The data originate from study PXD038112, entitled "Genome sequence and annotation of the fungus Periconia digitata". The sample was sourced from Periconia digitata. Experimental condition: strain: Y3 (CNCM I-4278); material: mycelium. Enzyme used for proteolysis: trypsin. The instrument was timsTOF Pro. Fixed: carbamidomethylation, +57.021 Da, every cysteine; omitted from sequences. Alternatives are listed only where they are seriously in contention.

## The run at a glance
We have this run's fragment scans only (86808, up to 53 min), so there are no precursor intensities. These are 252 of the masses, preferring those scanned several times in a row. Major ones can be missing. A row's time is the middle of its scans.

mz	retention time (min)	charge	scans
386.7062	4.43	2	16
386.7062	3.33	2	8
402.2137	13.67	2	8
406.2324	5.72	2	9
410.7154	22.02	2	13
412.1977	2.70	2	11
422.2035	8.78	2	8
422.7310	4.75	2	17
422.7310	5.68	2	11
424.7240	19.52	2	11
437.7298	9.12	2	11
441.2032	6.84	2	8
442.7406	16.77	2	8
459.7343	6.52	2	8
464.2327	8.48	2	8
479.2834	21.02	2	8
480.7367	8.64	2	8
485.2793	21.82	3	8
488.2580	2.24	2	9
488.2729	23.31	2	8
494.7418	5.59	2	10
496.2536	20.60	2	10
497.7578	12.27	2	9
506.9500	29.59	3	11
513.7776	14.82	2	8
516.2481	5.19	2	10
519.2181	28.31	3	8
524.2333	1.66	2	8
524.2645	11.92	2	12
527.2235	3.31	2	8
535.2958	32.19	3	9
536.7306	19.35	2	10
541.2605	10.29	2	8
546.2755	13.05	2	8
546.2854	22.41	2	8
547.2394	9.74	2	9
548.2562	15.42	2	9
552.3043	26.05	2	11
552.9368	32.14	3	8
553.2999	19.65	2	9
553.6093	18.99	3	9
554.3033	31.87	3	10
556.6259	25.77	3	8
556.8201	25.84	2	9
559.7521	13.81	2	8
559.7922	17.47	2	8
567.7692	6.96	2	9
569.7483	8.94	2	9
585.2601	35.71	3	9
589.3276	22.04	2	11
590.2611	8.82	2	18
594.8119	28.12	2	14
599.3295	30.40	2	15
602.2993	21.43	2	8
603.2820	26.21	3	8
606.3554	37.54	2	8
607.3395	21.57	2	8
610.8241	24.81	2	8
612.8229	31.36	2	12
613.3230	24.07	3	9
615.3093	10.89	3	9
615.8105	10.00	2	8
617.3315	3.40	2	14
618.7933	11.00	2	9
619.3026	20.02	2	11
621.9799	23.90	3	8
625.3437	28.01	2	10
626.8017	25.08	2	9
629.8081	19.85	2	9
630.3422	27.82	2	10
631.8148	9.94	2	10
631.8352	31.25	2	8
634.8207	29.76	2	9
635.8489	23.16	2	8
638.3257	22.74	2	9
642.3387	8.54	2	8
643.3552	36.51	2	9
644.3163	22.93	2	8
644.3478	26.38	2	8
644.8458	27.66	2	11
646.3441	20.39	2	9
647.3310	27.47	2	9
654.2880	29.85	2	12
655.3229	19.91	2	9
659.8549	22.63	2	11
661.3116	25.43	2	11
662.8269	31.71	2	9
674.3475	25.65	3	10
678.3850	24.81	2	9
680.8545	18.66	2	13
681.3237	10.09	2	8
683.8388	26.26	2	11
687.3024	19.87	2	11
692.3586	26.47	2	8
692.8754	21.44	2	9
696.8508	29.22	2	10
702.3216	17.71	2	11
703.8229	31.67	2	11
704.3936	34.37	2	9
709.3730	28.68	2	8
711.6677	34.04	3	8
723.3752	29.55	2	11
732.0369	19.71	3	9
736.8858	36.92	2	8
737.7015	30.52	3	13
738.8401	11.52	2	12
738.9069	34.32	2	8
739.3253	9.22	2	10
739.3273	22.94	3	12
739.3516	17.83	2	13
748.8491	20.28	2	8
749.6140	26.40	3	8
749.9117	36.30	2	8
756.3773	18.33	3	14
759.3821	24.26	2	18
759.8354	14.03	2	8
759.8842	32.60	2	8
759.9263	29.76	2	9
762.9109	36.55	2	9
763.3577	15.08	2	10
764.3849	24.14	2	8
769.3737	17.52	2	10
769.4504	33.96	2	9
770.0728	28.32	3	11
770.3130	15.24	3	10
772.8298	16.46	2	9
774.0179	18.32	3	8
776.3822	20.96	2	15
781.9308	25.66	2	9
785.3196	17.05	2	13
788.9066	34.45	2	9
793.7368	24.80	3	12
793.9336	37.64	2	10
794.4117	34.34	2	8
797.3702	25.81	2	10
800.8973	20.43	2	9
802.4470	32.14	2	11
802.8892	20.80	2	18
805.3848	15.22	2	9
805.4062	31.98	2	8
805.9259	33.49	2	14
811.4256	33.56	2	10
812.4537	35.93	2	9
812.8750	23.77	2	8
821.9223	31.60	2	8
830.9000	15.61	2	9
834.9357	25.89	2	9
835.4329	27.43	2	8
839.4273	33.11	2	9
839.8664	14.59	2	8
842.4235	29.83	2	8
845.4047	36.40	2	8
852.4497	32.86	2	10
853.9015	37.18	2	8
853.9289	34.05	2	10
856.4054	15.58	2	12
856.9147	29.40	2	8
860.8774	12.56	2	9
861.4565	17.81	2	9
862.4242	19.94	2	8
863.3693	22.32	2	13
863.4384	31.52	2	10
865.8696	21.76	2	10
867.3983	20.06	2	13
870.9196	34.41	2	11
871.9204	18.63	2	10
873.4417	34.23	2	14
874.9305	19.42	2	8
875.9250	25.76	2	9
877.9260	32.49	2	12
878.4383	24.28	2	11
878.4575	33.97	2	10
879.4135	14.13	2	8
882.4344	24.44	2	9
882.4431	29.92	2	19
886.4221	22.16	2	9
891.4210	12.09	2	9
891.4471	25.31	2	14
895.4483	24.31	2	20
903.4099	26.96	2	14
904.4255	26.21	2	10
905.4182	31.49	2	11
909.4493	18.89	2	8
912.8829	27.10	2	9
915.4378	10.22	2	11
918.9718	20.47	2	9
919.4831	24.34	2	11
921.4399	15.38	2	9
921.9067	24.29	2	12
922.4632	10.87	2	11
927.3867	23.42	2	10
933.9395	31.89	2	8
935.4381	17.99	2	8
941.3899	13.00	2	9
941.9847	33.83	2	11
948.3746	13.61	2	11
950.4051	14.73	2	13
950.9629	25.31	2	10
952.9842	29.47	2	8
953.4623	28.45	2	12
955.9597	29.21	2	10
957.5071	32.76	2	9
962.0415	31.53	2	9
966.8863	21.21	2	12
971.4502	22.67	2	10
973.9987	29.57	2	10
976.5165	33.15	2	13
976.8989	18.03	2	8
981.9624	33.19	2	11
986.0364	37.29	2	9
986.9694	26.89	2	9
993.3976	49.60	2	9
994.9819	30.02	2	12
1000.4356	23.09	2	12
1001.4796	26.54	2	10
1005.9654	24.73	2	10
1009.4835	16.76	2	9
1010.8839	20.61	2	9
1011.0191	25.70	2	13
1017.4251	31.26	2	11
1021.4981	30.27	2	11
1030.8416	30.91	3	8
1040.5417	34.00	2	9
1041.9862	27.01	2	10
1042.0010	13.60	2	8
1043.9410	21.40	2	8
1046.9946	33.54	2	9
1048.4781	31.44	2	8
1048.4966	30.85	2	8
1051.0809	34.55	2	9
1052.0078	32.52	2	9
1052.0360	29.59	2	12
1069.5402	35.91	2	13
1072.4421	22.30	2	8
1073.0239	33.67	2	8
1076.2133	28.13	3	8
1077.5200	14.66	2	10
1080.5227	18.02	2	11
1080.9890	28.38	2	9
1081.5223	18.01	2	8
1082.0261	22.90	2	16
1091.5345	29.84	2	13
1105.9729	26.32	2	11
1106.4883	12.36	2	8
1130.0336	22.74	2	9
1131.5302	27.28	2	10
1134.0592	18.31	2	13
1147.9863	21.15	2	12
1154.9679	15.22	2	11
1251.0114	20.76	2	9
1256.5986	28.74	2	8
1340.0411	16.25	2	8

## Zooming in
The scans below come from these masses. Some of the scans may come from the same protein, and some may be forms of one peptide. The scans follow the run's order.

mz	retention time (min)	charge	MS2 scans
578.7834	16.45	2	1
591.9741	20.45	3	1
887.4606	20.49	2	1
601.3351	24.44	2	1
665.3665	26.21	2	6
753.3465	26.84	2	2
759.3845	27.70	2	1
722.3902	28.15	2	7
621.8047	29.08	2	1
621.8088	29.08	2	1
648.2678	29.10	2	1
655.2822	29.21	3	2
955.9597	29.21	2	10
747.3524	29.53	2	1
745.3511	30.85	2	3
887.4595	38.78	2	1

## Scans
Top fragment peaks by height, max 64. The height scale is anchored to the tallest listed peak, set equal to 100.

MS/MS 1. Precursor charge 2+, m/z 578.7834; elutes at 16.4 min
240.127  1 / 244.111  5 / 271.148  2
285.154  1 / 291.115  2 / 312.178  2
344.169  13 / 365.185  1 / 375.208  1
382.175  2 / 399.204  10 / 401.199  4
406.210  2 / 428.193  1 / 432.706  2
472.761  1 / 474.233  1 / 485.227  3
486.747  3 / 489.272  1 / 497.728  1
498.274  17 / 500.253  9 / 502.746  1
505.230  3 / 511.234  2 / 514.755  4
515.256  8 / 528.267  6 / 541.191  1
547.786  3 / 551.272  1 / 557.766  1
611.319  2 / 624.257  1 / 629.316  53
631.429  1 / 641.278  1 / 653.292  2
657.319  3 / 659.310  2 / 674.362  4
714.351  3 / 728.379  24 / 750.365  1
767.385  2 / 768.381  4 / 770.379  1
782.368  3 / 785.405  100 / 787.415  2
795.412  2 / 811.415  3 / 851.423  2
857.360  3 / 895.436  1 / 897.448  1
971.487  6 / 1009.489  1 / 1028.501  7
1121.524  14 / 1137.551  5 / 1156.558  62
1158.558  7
Best candidate: GAGWGVMVSHR (99%)
Explained peaks: [(785.405, "y7"), (1156.558, "prec"), (629.316, "y5"), (728.379, "y6"), (498.274, "y4"), (399.204, "y3"), (1028.501, "y9"), (971.487, "y8"), (528.267, "b6"), (514.755, "y9 2+"), (768.381, "y7-NH3"), (659.310, "b7"), (611.319, "y5-H2O"), (767.385, "y7-H2O"), (312.178, "y2"), (641.278, "b7-H2O")]

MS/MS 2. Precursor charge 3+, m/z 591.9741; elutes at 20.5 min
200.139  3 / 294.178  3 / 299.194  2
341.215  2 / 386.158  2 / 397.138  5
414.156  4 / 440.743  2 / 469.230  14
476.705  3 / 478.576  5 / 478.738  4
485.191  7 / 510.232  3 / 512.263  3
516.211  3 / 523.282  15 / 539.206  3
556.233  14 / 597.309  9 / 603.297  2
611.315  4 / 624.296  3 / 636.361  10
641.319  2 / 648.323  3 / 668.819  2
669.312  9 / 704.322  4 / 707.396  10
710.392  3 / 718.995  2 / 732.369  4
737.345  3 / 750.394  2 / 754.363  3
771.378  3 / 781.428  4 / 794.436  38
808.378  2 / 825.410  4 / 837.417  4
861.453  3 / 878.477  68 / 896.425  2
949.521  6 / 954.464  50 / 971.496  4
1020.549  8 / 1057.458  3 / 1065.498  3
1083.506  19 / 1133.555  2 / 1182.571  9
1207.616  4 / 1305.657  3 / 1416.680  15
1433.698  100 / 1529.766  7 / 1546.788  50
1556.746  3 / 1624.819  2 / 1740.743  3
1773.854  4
Best candidate: NILPDSNAAPALQGHQK (99%)
Explained peaks: [(1433.698, "y14"), (878.477, "y8"), (1546.788, "y15"), (1416.680, "y14-NH3"), (556.233, "int(PDSNAA)"), (597.309, "y5"), (1020.549, "y10"), (1529.766, "y15-NH3"), (949.521, "y9"), (478.576, "y14 3+"), (414.156, "int(PDSN)"), (781.428, "y7"), (611.315, "y12 2+"), (825.410, "b8"), (754.363, "b7"), (710.392, "y6"), (200.139, "a2"), (1305.657, "b13"), (861.453, "y8-NH3"), (737.345, "b7-NH3"), (750.394, "b15 2+"), (341.215, "b3"), (668.819, "y13 2+"), (896.425, "b9"), (808.378, "b8-NH3")]

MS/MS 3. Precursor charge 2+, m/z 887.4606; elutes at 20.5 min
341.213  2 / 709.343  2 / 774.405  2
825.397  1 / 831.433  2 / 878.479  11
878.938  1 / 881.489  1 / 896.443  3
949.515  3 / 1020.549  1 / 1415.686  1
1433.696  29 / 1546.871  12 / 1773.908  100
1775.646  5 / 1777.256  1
Same neutral mass as scan 2, in a different charge state and at about the same time. Recurring here: scan 2's b3, b8, b9, y8, y9, y10 and y14.
Best candidate: NILPDSNAAPALQGHQK (90%)
Explained peaks: [(1773.908, "prec"), (1433.696, "y14"), (878.479, "y8"), (949.515, "y9"), (896.443, "b9"), (341.213, "b3"), (878.938, "prec-NH3 2+"), (825.397, "b8"), (1020.549, "y10"), (1415.686, "y14-H2O")]

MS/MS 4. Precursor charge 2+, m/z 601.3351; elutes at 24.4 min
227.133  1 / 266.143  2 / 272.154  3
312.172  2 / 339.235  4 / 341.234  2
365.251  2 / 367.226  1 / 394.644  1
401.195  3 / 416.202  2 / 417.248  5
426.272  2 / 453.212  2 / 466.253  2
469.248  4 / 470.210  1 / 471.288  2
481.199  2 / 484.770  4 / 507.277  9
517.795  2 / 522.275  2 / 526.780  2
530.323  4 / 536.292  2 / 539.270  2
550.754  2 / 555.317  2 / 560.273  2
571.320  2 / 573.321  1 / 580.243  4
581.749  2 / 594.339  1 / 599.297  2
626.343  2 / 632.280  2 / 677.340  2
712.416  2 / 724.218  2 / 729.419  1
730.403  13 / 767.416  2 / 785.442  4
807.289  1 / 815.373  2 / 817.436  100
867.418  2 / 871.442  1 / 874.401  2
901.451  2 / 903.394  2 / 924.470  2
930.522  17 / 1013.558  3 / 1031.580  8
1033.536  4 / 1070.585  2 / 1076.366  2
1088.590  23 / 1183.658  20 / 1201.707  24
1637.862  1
Best candidate: IGTISEAIQAAK (99%)
Explained peaks: [(817.436, "y8"), (1088.590, "y11"), (930.522, "y9"), (730.403, "y7"), (507.277, "y10-H2O 2+"), (1031.580, "y10"), (417.248, "y4"), (530.323, "y5"), (785.442, "b8"), (1013.558, "y10-H2O"), (536.292, "y11-NH3 2+"), (767.416, "b8-H2O"), (1070.585, "y11-H2O")]

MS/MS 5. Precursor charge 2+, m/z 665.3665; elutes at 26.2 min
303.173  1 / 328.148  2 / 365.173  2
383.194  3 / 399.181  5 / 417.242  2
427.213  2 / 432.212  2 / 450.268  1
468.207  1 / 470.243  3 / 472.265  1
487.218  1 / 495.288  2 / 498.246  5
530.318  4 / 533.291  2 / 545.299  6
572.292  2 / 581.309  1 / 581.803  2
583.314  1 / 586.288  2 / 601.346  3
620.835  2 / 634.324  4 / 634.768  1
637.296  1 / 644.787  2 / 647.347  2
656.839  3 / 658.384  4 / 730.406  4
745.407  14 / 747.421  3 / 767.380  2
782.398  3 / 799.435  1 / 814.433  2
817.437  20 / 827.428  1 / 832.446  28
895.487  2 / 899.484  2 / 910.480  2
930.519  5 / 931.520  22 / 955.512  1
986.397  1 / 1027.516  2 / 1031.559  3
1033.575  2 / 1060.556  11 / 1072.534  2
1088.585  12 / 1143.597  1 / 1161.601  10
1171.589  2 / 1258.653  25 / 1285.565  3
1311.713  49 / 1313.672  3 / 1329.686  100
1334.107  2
Compared with scan 4, the neutral mass is about 128.06 Da heavier. Shared peaks include that scan's y4, y7, y8, y9, y10 and y11.
Best candidate: QIGTISEAIQAAK (90%)
Explained peaks: [(817.437, "y8"), (1088.585, "y11"), (930.519, "y9"), (730.406, "y7"), (601.346, "y12 2+"), (383.194, "b4-NH3"), (782.398, "b8-H2O"), (1031.559, "y10"), (895.487, "b9-H2O"), (417.242, "y4"), (495.288, "b5-H2O"), (799.435, "y8-H2O")]

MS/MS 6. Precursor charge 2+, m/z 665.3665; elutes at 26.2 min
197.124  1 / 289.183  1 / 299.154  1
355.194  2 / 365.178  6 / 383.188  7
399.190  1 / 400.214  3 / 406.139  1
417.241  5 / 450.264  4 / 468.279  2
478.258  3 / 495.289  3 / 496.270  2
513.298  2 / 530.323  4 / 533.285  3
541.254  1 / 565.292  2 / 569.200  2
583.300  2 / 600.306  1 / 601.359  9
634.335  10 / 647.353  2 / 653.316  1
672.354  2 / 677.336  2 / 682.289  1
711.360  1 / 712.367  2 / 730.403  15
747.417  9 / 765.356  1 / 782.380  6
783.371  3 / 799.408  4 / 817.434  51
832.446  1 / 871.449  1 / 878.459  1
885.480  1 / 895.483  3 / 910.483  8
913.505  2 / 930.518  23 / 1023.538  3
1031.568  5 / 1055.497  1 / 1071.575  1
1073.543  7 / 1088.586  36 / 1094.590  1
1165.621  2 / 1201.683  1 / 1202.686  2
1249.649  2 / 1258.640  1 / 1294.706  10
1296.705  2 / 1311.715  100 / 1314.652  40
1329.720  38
Same precursor as scan 5 and at about the same time. Shared peaks include scan 5's y4, y7, y8, y9, y10 and y11.
Best candidate: QIGTISEAIQAAK (99%)
Explained peaks: [(817.434, "y8"), (1329.720, "prec"), (1088.586, "y11"), (930.518, "y9"), (730.403, "y7"), (601.359, "y6"), (383.188, "b4-NH3"), (1031.568, "y10"), (417.241, "y4"), (530.323, "y5"), (799.408, "y8-H2O"), (895.483, "b9-H2O"), (495.289, "b5-H2O"), (400.214, "b4"), (783.371, "b8-NH3"), (1023.538, "b10-H2O"), (583.300, "b6-NH3"), (513.298, "b5"), (1165.621, "b12-H2O"), (913.505, "b9"), (496.270, "b5-NH3"), (1202.686, "y12 isotope"), (1201.683, "y12"), (1071.575, "y11-NH3"), (1094.590, "b11-H2O"), (711.360, "b7-H2O"), (289.183, "y3")]

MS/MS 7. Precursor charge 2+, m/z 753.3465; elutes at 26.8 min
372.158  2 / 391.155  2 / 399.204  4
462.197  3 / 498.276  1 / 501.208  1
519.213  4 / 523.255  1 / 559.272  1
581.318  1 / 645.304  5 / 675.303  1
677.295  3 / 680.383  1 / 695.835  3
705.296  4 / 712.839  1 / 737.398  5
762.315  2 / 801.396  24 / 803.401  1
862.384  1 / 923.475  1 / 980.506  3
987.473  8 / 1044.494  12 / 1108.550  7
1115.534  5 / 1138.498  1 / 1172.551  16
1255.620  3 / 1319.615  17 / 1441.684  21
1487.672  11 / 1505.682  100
Best candidate: DAFGAGWGVM[Oxidation]VSHR (99%)
Explained peaks: [(1505.682, "prec"), (801.396, "y7"), (1319.615, "y12"), (1172.551, "y11"), (1044.494, "y9"), (987.473, "y8"), (1108.550, "y11-CH4SO"), (1115.534, "y10"), (645.304, "y5"), (737.398, "y7-CH4SO"), (705.296, "b7"), (399.204, "y3"), (519.213, "b6"), (695.835, "y13 2+"), (462.197, "b5"), (677.295, "a7"), (1255.620, "y12-CH4SO"), (391.155, "b4"), (762.315, "b8"), (501.208, "b6-H2O"), (498.276, "y4"), (923.475, "y8-CH4SO")]

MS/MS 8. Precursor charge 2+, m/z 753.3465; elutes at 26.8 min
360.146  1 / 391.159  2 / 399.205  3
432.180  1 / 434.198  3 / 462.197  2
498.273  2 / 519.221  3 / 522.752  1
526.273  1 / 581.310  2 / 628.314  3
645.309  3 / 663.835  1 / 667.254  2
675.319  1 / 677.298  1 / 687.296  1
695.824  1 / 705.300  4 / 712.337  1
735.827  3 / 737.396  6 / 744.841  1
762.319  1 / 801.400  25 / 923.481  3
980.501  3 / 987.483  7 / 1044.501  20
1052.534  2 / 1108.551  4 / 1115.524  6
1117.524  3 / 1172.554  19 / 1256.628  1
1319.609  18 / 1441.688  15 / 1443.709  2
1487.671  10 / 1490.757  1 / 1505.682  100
Same precursor as scan 7 and at about the same time. Recurring here: that scan's y5, y7, y8, y9, y10, y11, y12 and y13 2+.
Best candidate: DAFGAGWGVM[Oxidation]VSHR (99%)
Explained peaks: [(1505.682, "prec"), (801.400, "y7"), (1044.501, "y9"), (1172.554, "y11"), (1319.609, "y12"), (987.483, "y8"), (737.396, "y7-CH4SO"), (1115.524, "y10"), (705.300, "b7"), (1108.551, "y11-CH4SO"), (519.221, "b6"), (645.309, "y5"), (399.205, "y3"), (923.481, "y8-CH4SO"), (980.501, "y9-CH4SO"), (434.198, "a5"), (581.310, "y5-CH4SO"), (391.159, "b4"), (462.197, "b5"), (498.273, "y4"), (677.298, "a7"), (522.752, "y9 2+"), (762.319, "b8"), (744.841, "prec-NH3 2+"), (695.824, "y13 2+"), (687.296, "b7-H2O"), (663.835, "y13-CH4SO 2+")]

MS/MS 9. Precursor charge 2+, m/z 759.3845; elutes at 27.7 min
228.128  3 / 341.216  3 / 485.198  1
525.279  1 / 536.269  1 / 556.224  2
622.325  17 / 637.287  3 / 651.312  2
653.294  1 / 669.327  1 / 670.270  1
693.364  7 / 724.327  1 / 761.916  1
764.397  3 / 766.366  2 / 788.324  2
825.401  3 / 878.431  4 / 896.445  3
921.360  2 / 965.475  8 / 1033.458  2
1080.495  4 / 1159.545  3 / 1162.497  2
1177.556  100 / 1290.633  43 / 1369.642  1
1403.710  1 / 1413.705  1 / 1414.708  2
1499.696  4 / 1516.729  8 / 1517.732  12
Compared with scan 2, the neutral mass is about 256.15 Da lighter. The peaks in common include that scan's b3, b8 and b9. Moved by the same mass: scan 2's y7 to 525.279 (y5 here), y8 to 622.325 (y6 here), y9 to 693.364 (y7 here), y10 to 764.397 (y8 here), y14 to 1177.556 (y12 here).
Best candidate: NILPDSNAAPALQGH (99%)
Explained peaks: [(1177.556, "y12"), (1290.633, "y13"), (622.325, "y6"), (965.475, "y10"), (693.364, "y7"), (878.431, "y9"), (1080.495, "y11"), (896.445, "b9"), (1159.545, "y12-H2O"), (764.397, "y8"), (228.128, "b2"), (341.216, "b3"), (825.401, "b8"), (485.198, "int(PDSNA)"), (1403.710, "y14"), (525.279, "y5"), (536.269, "b5-NH3")]

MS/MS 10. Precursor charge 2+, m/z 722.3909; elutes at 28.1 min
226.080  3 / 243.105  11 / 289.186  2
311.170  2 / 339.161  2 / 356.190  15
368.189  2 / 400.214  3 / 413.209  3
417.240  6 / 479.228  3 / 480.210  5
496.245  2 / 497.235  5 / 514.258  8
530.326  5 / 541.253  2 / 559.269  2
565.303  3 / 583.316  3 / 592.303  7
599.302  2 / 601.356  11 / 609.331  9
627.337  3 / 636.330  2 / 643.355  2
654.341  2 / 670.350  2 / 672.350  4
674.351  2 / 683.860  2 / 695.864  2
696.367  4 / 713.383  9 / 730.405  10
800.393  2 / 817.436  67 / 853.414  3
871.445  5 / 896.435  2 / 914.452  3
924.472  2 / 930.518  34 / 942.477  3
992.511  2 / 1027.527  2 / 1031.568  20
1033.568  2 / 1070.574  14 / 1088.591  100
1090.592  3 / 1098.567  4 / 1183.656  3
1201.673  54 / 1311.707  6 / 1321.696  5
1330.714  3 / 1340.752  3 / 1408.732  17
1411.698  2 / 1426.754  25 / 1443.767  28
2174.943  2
Compared with scan 5, the neutral mass is about 114.05 Da heavier. Shared peaks include that scan's y4, y7, y8, y9, y10 and y11.
Best candidate: NQIGTISEAIQAAK (99%)
Explained peaks: [(1088.591, "y11"), (817.436, "y8"), (1201.673, "y12"), (930.518, "y9"), (1443.767, "prec"), (1031.568, "y10"), (356.190, "b3"), (1070.574, "y11-H2O"), (243.105, "b2"), (601.356, "y6"), (730.405, "y7"), (713.383, "prec-H2O 2+"), (609.331, "b6-H2O"), (514.258, "b5"), (417.240, "y4"), (1311.707, "y13-H2O"), (497.235, "b5-NH3"), (530.326, "y5"), (696.367, "b7-H2O"), (226.080, "b2-NH3"), (413.209, "b4"), (400.214, "y4-NH3"), (1183.656, "y12-H2O"), (914.452, "b9"), (627.337, "b6"), (496.245, "b5-H2O"), (800.393, "y8-NH3"), (896.435, "b9-H2O"), (289.186, "y3"), (1027.527, "b10"), (339.161, "b3-NH3")]

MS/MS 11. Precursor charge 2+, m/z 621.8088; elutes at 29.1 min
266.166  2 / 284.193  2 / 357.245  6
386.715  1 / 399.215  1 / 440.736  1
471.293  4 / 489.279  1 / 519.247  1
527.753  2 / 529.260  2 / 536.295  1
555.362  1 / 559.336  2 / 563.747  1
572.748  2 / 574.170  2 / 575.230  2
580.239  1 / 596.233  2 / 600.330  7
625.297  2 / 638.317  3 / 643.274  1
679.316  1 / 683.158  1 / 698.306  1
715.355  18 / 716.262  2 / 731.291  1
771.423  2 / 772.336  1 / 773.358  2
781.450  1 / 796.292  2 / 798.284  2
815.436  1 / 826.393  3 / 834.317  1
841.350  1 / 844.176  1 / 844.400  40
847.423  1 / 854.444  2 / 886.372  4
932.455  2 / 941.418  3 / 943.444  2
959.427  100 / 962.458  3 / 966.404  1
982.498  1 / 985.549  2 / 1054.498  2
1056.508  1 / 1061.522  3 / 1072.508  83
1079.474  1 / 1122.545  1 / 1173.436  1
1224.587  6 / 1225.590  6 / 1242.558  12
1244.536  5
Best candidate: GILDEDENPLK (99%)
Explained peaks: [(959.427, "y8"), (1072.508, "y9"), (844.400, "y7"), (715.355, "y6"), (600.330, "y5"), (357.245, "y3"), (471.293, "y4"), (886.372, "b8"), (826.393, "y7-H2O"), (941.418, "y8-H2O"), (527.753, "y9-H2O 2+"), (284.193, "b3"), (1054.498, "y9-H2O"), (1079.474, "b10-NH3"), (399.215, "b4"), (966.404, "b9-NH3"), (772.336, "b7")]

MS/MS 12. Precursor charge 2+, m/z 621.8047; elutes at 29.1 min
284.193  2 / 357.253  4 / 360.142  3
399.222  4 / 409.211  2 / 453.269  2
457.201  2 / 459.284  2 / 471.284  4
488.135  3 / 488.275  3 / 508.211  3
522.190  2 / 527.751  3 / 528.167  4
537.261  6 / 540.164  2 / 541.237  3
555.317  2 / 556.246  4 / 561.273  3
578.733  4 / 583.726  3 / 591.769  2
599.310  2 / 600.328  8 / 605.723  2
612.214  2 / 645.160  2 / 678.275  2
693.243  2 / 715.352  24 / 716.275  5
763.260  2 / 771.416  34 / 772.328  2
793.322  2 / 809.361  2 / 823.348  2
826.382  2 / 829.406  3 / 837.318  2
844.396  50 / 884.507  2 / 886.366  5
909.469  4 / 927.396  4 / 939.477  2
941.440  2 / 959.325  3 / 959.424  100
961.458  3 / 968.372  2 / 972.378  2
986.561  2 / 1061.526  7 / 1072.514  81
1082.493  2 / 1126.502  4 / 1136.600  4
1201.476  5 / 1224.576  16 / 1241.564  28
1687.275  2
The same precursor as scan 11 and at about the same time. The peaks in common include that scan's b8, y3, y4, y5, y6, y7, y8 and y9.
Best candidate: GILDEDENPLK (99%)
Explained peaks: [(959.424, "y8"), (1072.514, "y9"), (844.396, "y7"), (715.352, "y6"), (600.328, "y5"), (886.366, "b8"), (471.284, "y4"), (357.253, "y3"), (399.222, "b4"), (527.751, "y9-H2O 2+"), (826.382, "y7-H2O"), (772.328, "b7"), (284.193, "b3")]

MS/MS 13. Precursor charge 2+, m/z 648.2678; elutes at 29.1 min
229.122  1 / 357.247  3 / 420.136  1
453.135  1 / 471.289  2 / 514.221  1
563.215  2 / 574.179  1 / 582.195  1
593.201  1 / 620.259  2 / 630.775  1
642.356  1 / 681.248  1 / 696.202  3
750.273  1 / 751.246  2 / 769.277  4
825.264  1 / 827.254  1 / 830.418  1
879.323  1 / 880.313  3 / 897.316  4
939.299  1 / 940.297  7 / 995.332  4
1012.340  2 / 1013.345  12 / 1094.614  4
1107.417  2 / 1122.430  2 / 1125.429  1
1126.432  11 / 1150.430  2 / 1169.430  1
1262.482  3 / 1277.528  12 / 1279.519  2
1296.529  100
Best candidate: GILDEDENPLK with an iron(III) ion in place of three protons (+52.911 Da) (unlocalised) (40%)
Explained peaks: [(897.316, "y7"), (995.332, "y8-NH3"), (357.247, "y3"), (696.202, "b6"), (563.215, "y9 2+"), (1107.417, "y9-H2O"), (1012.340, "y8"), (751.246, "y6-NH3"), (471.289, "y4"), (939.299, "b8"), (1125.429, "y9"), (750.273, "y6-H2O")]

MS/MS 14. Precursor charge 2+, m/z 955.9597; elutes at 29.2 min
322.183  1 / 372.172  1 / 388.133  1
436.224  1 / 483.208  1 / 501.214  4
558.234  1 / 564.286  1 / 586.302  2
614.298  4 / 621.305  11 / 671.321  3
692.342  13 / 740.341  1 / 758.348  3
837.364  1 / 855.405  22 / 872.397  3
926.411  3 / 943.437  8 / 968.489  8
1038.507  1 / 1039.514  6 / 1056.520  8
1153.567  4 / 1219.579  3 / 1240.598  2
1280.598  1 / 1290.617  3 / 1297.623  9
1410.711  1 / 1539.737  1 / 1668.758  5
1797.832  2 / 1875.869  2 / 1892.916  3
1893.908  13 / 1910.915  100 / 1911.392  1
Best candidate: IEEELGSNAIYAGQNFR (99%)
Explained peaks: [(1910.915, "prec"), (855.405, "y7"), (692.342, "y6"), (621.305, "y5"), (1297.623, "y12"), (1056.520, "b10"), (943.437, "b9"), (968.489, "y8"), (1039.514, "y9"), (1668.758, "y15"), (501.214, "b4"), (1153.567, "y10"), (614.298, "b5"), (758.348, "b7"), (872.397, "b8"), (671.321, "b6"), (926.411, "b9-NH3"), (1290.617, "b12"), (1219.579, "b11"), (1797.832, "y16"), (1240.598, "y11"), (586.302, "a5"), (388.133, "int(EEE)"), (436.224, "y3"), (564.286, "y4"), (1539.737, "y14"), (372.172, "b3"), (1410.711, "y13"), (322.183, "y2"), (1038.507, "b10-H2O"), (740.341, "b7-H2O"), (1280.598, "y12-NH3"), (483.208, "b4-H2O")]

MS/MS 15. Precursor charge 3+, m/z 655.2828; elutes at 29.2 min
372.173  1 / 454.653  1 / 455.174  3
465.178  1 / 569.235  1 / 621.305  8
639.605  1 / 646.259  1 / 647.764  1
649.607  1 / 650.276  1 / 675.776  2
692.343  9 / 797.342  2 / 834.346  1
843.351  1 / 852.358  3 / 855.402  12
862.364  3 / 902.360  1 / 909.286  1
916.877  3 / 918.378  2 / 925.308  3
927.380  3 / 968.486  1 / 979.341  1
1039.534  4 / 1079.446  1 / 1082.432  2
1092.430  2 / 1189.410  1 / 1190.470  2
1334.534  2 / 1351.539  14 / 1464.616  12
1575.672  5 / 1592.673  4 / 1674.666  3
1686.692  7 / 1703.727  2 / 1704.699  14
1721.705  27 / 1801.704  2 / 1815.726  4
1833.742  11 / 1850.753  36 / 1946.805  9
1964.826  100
Relative to scan 14, the neutral mass is about 52.92 Da heavier. Shared peaks include that scan's b3, y5, y6, y7, y8 and y9. Moved by the same mass: scan 14's b8 to 925.308, y14 to 1592.673, y15 to 1721.705, y16 to 1850.753.
Best candidate: IEEELGSNAIYAGQNFR plus an iron(III) ion in place of three protons (+52.911 Da), site not determined (90%)
Explained peaks: [(1850.753, "y16"), (1721.705, "y15"), (1704.699, "y15-NH3"), (855.402, "y7"), (1833.742, "y16-NH3"), (692.343, "y6"), (621.305, "y5"), (1039.534, "y9"), (1592.673, "y14"), (852.358, "y15-H2O 2+"), (925.308, "b8"), (916.877, "y16-H2O 2+"), (1703.727, "y15-H2O"), (968.486, "y8"), (649.607, "prec-NH3 3+"), (979.341, "b9-NH3"), (372.173, "b3")]

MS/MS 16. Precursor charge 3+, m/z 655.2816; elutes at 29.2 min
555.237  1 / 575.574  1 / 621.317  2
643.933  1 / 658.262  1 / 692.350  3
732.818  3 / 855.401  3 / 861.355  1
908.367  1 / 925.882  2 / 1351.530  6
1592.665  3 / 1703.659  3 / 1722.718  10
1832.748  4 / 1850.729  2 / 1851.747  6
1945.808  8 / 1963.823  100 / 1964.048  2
Best candidate: IEEELGSNAIYAGQNFR plus an iron(III) ion in place of three protons (+52.911 Da), site not determined (40%)
Explained peaks: [(1963.823, "prec"), (1832.748, "y16-H2O"), (855.401, "y7"), (1592.665, "y14"), (692.350, "y6"), (1850.729, "y16"), (925.882, "y16 2+"), (621.317, "y5"), (861.355, "y15 2+")]

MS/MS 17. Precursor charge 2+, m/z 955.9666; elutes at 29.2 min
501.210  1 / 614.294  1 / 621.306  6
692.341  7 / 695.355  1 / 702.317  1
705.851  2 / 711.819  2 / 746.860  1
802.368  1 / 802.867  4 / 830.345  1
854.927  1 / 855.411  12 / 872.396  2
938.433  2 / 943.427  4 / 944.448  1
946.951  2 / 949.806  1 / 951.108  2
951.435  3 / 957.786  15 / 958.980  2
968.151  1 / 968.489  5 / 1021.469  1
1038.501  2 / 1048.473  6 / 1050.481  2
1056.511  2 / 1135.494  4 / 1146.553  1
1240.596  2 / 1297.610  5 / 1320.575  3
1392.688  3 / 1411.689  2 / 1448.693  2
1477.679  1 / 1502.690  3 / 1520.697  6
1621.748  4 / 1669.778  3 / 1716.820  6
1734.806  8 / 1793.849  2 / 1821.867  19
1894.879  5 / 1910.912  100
Same precursor as scan 14 and at about the same time. Shared peaks include scan 14's b9, b10, y5, y6, y7, y8, y11 and y12.
Best candidate: IEEELGSNAIYAGQNFR (99%)
Explained peaks: [(1910.912, "prec"), (855.411, "y7"), (692.341, "y6"), (621.306, "y5"), (1297.610, "y12"), (968.489, "y8"), (943.427, "b9"), (1392.688, "y13-H2O"), (1056.511, "b10"), (946.951, "prec-H2O 2+"), (872.396, "b8"), (705.851, "y13 2+"), (1240.596, "y11"), (1038.501, "b10-H2O"), (614.294, "b5"), (501.210, "b4")]

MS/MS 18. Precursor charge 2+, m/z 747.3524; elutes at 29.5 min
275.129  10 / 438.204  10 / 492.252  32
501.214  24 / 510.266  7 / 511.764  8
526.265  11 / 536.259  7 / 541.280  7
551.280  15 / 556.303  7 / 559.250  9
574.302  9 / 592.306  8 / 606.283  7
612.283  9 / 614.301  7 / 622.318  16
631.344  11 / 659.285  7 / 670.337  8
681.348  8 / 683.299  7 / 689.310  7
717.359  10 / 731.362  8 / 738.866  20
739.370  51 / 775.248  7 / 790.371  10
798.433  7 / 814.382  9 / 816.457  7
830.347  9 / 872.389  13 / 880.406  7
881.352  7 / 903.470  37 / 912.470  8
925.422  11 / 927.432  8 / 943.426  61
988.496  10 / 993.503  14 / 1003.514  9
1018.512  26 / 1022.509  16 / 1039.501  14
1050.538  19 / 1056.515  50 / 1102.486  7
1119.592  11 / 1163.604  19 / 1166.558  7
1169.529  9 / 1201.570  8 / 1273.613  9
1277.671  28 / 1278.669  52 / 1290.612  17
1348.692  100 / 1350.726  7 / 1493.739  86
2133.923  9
Relative to scan 14, this peptide measures about 417.21 Da lighter. Recurring here: that scan's b4, b5, b8, b9, b10 and b12. Moved by the same mass: scan 14's y6 to 275.129 (y3 here), y8 to 551.280 (y5 here), y12 to 880.406 (y9 here), y13 to 993.503 (y10 here).
Best candidate: IEEELGSNAIYAGQ (90%)
Explained peaks: [(943.426, "b9"), (1056.515, "b10"), (501.214, "b4"), (1290.612, "b12"), (622.318, "y6"), (551.280, "y5"), (993.503, "y10"), (1039.501, "b10-NH3"), (872.389, "b8"), (925.422, "b9-H2O"), (438.204, "y4"), (275.129, "y3"), (1273.613, "b12-NH3"), (1201.570, "b11-H2O"), (614.301, "b5"), (880.406, "y9")]

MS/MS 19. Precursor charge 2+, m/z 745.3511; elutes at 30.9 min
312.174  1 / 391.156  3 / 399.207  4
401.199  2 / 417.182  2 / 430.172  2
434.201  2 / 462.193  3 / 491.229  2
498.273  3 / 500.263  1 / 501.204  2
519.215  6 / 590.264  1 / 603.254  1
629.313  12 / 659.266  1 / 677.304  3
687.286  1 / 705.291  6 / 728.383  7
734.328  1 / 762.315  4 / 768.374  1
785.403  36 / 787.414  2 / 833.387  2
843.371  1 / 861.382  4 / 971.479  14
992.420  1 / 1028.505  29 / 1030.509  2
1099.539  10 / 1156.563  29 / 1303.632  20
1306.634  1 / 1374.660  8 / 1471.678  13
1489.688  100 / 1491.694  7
Compared with scan 7, the neutral mass is about 15.99 Da lighter. The peaks in common include that scan's b4, b5, b6, b7, b8, y3 and y4. Shifted by that mass: that scan's y5 to 629.313, y7 to 785.403, y8 to 971.479, y9 to 1028.505, y10 to 1099.539.
Best candidate: DAFGAGWGVMVSHR (99%)
Explained peaks: [(1489.688, "prec"), (785.403, "y7"), (1028.505, "y9"), (1156.563, "y11"), (1303.632, "y12"), (971.479, "y8"), (629.313, "y5"), (1099.539, "y10"), (1374.660, "y13"), (728.383, "y6"), (705.291, "b7"), (519.215, "b6"), (861.382, "b9"), (762.315, "b8"), (399.207, "y3"), (498.273, "y4"), (462.193, "b5"), (391.156, "b4"), (434.201, "a5"), (833.387, "a9"), (501.204, "b6-H2O"), (843.371, "b9-H2O"), (992.420, "b10"), (312.174, "y2"), (768.374, "y7-NH3"), (687.286, "b7-H2O")]

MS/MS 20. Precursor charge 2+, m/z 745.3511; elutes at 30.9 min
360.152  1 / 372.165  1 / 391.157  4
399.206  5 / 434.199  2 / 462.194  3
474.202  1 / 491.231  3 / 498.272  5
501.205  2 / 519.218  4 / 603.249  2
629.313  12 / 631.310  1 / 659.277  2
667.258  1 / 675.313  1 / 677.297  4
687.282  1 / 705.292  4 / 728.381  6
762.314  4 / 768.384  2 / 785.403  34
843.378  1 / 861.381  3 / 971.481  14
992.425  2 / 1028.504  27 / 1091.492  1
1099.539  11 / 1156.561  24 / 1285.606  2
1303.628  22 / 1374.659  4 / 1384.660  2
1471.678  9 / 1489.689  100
The same precursor as scan 19 and at about the same time. Recurring here: that scan's y6, y7, y8, y9, y10, y11, y12 and y13.
Best candidate: DAFGAGWGVMVSHR (99%)
Explained peaks: [(1489.689, "prec"), (785.403, "y7"), (1028.504, "y9"), (1156.561, "y11"), (1303.628, "y12"), (971.481, "y8"), (629.313, "y5"), (1099.539, "y10"), (728.381, "y6"), (399.206, "y3"), (498.272, "y4"), (519.218, "b6"), (391.157, "b4"), (705.292, "b7"), (677.297, "a7"), (1374.659, "y13"), (762.314, "b8"), (462.194, "b5"), (861.381, "b9"), (992.425, "b10"), (1285.606, "y12-H2O"), (501.205, "b6-H2O"), (768.384, "y7-NH3"), (434.199, "a5"), (843.378, "b9-H2O"), (372.165, "int(GAGW)"), (1091.492, "b11"), (687.282, "b7-H2O")]

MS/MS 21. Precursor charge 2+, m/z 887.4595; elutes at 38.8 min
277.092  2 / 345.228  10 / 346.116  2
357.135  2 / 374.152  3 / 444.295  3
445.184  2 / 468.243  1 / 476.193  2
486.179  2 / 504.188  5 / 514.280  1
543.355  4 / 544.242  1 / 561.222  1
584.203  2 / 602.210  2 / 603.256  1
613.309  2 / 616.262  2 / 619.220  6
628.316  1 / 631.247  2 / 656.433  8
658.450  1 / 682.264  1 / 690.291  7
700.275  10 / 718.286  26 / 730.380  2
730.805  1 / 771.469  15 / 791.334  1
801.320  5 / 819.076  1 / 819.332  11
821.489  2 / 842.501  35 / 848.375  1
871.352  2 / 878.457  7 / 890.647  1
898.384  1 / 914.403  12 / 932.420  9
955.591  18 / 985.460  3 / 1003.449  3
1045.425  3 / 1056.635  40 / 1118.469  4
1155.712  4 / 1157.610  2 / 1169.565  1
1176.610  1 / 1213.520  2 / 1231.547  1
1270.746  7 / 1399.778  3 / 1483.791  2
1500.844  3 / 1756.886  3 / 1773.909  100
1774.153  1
Best candidate: SGETEDVTIADIVVGLR (99%)
Explained peaks: [(1773.909, "prec"), (1056.635, "y10"), (842.501, "y8"), (718.286, "b7"), (955.591, "y9"), (771.469, "y7"), (914.403, "b9-H2O"), (819.332, "b8"), (700.275, "b7-H2O"), (345.228, "y3"), (932.420, "b9"), (656.433, "y6"), (690.291, "a7"), (1270.746, "y12"), (878.457, "prec-H2O 2+"), (619.220, "b6"), (504.188, "b5"), (801.320, "b8-H2O"), (1155.712, "y11"), (543.355, "y5"), (1118.469, "b11"), (1399.778, "y13"), (1500.844, "y14"), (985.460, "b10-H2O"), (1003.449, "b10"), (444.295, "y4"), (476.193, "a5"), (1483.791, "y14-NH3"), (486.179, "b5-H2O"), (357.135, "b4-H2O"), (791.334, "a8"), (1231.547, "b12")]

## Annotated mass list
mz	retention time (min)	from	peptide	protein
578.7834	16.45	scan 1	GAGWGVMVSHR	Enolase (A0A9W4XRQ3)
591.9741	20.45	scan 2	NILPDSNAAPALQGHQK	RPEL repeat protein (A0A9W4UJB1)
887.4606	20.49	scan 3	NILPDSNAAPALQGHQK	RPEL repeat protein (A0A9W4UJB1)
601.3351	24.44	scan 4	IGTISEAIQAAK	Enolase (A0A9W4XRQ3)
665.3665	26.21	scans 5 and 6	QIGTISEAIQAAK	Enolase (A0A9W4XRQ3)
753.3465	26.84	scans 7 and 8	DAFGAGWGVM[Oxidation]VSHR	Enolase (A0A9W4XRQ3)
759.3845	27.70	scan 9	NILPDSNAAPALQGH	RPEL repeat protein (A0A9W4UJB1)
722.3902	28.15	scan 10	NQIGTISEAIQAAK	Enolase (A0A9W4XRQ3)
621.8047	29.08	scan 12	GILDEDENPLK	RPEL repeat protein (A0A9W4UJB1)
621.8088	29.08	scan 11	GILDEDENPLK	RPEL repeat protein (A0A9W4UJB1)
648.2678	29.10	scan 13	GILDEDENPLK + an iron(III) ion in place of three protons (+52.911 Da) (site open) (only a guess)	RPEL repeat protein (A0A9W4UJB1), if the peptide is right
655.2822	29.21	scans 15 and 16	IEEELGSNAIYAGQNFR + an iron(III) ion in place of three protons (+52.911 Da) (site open)	Enolase (A0A9W4XRQ3)
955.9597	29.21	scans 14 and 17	IEEELGSNAIYAGQNFR	Enolase (A0A9W4XRQ3)
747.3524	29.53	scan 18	IEEELGSNAIYAGQ	Enolase (A0A9W4XRQ3)
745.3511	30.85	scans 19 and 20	DAFGAGWGVMVSHR	Enolase (A0A9W4XRQ3)
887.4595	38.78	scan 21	SGETEDVTIADIVVGLR	Enolase (A0A9W4XRQ3)

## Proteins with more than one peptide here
- Scans 1, 4, 5, 6, 7, 8, 10, 14, 15, 17, 18, 19, 20 and 21: 8 peptides of Enolase (PDIGIT_LOCUS14994, A0A9W4XRQ3). These scans cover residues 349-393 and 417-433 of its 438 residues. Scan 16 may belong here too.
- Scans 2, 3, 9, 11 and 12: 3 peptides of RPEL repeat protein (PDIGIT_LOCUS8817, A0A9W4UJB1). These scans cover residues 230-246 and 274-284 of its 286 residues. Scan 13 may belong here too.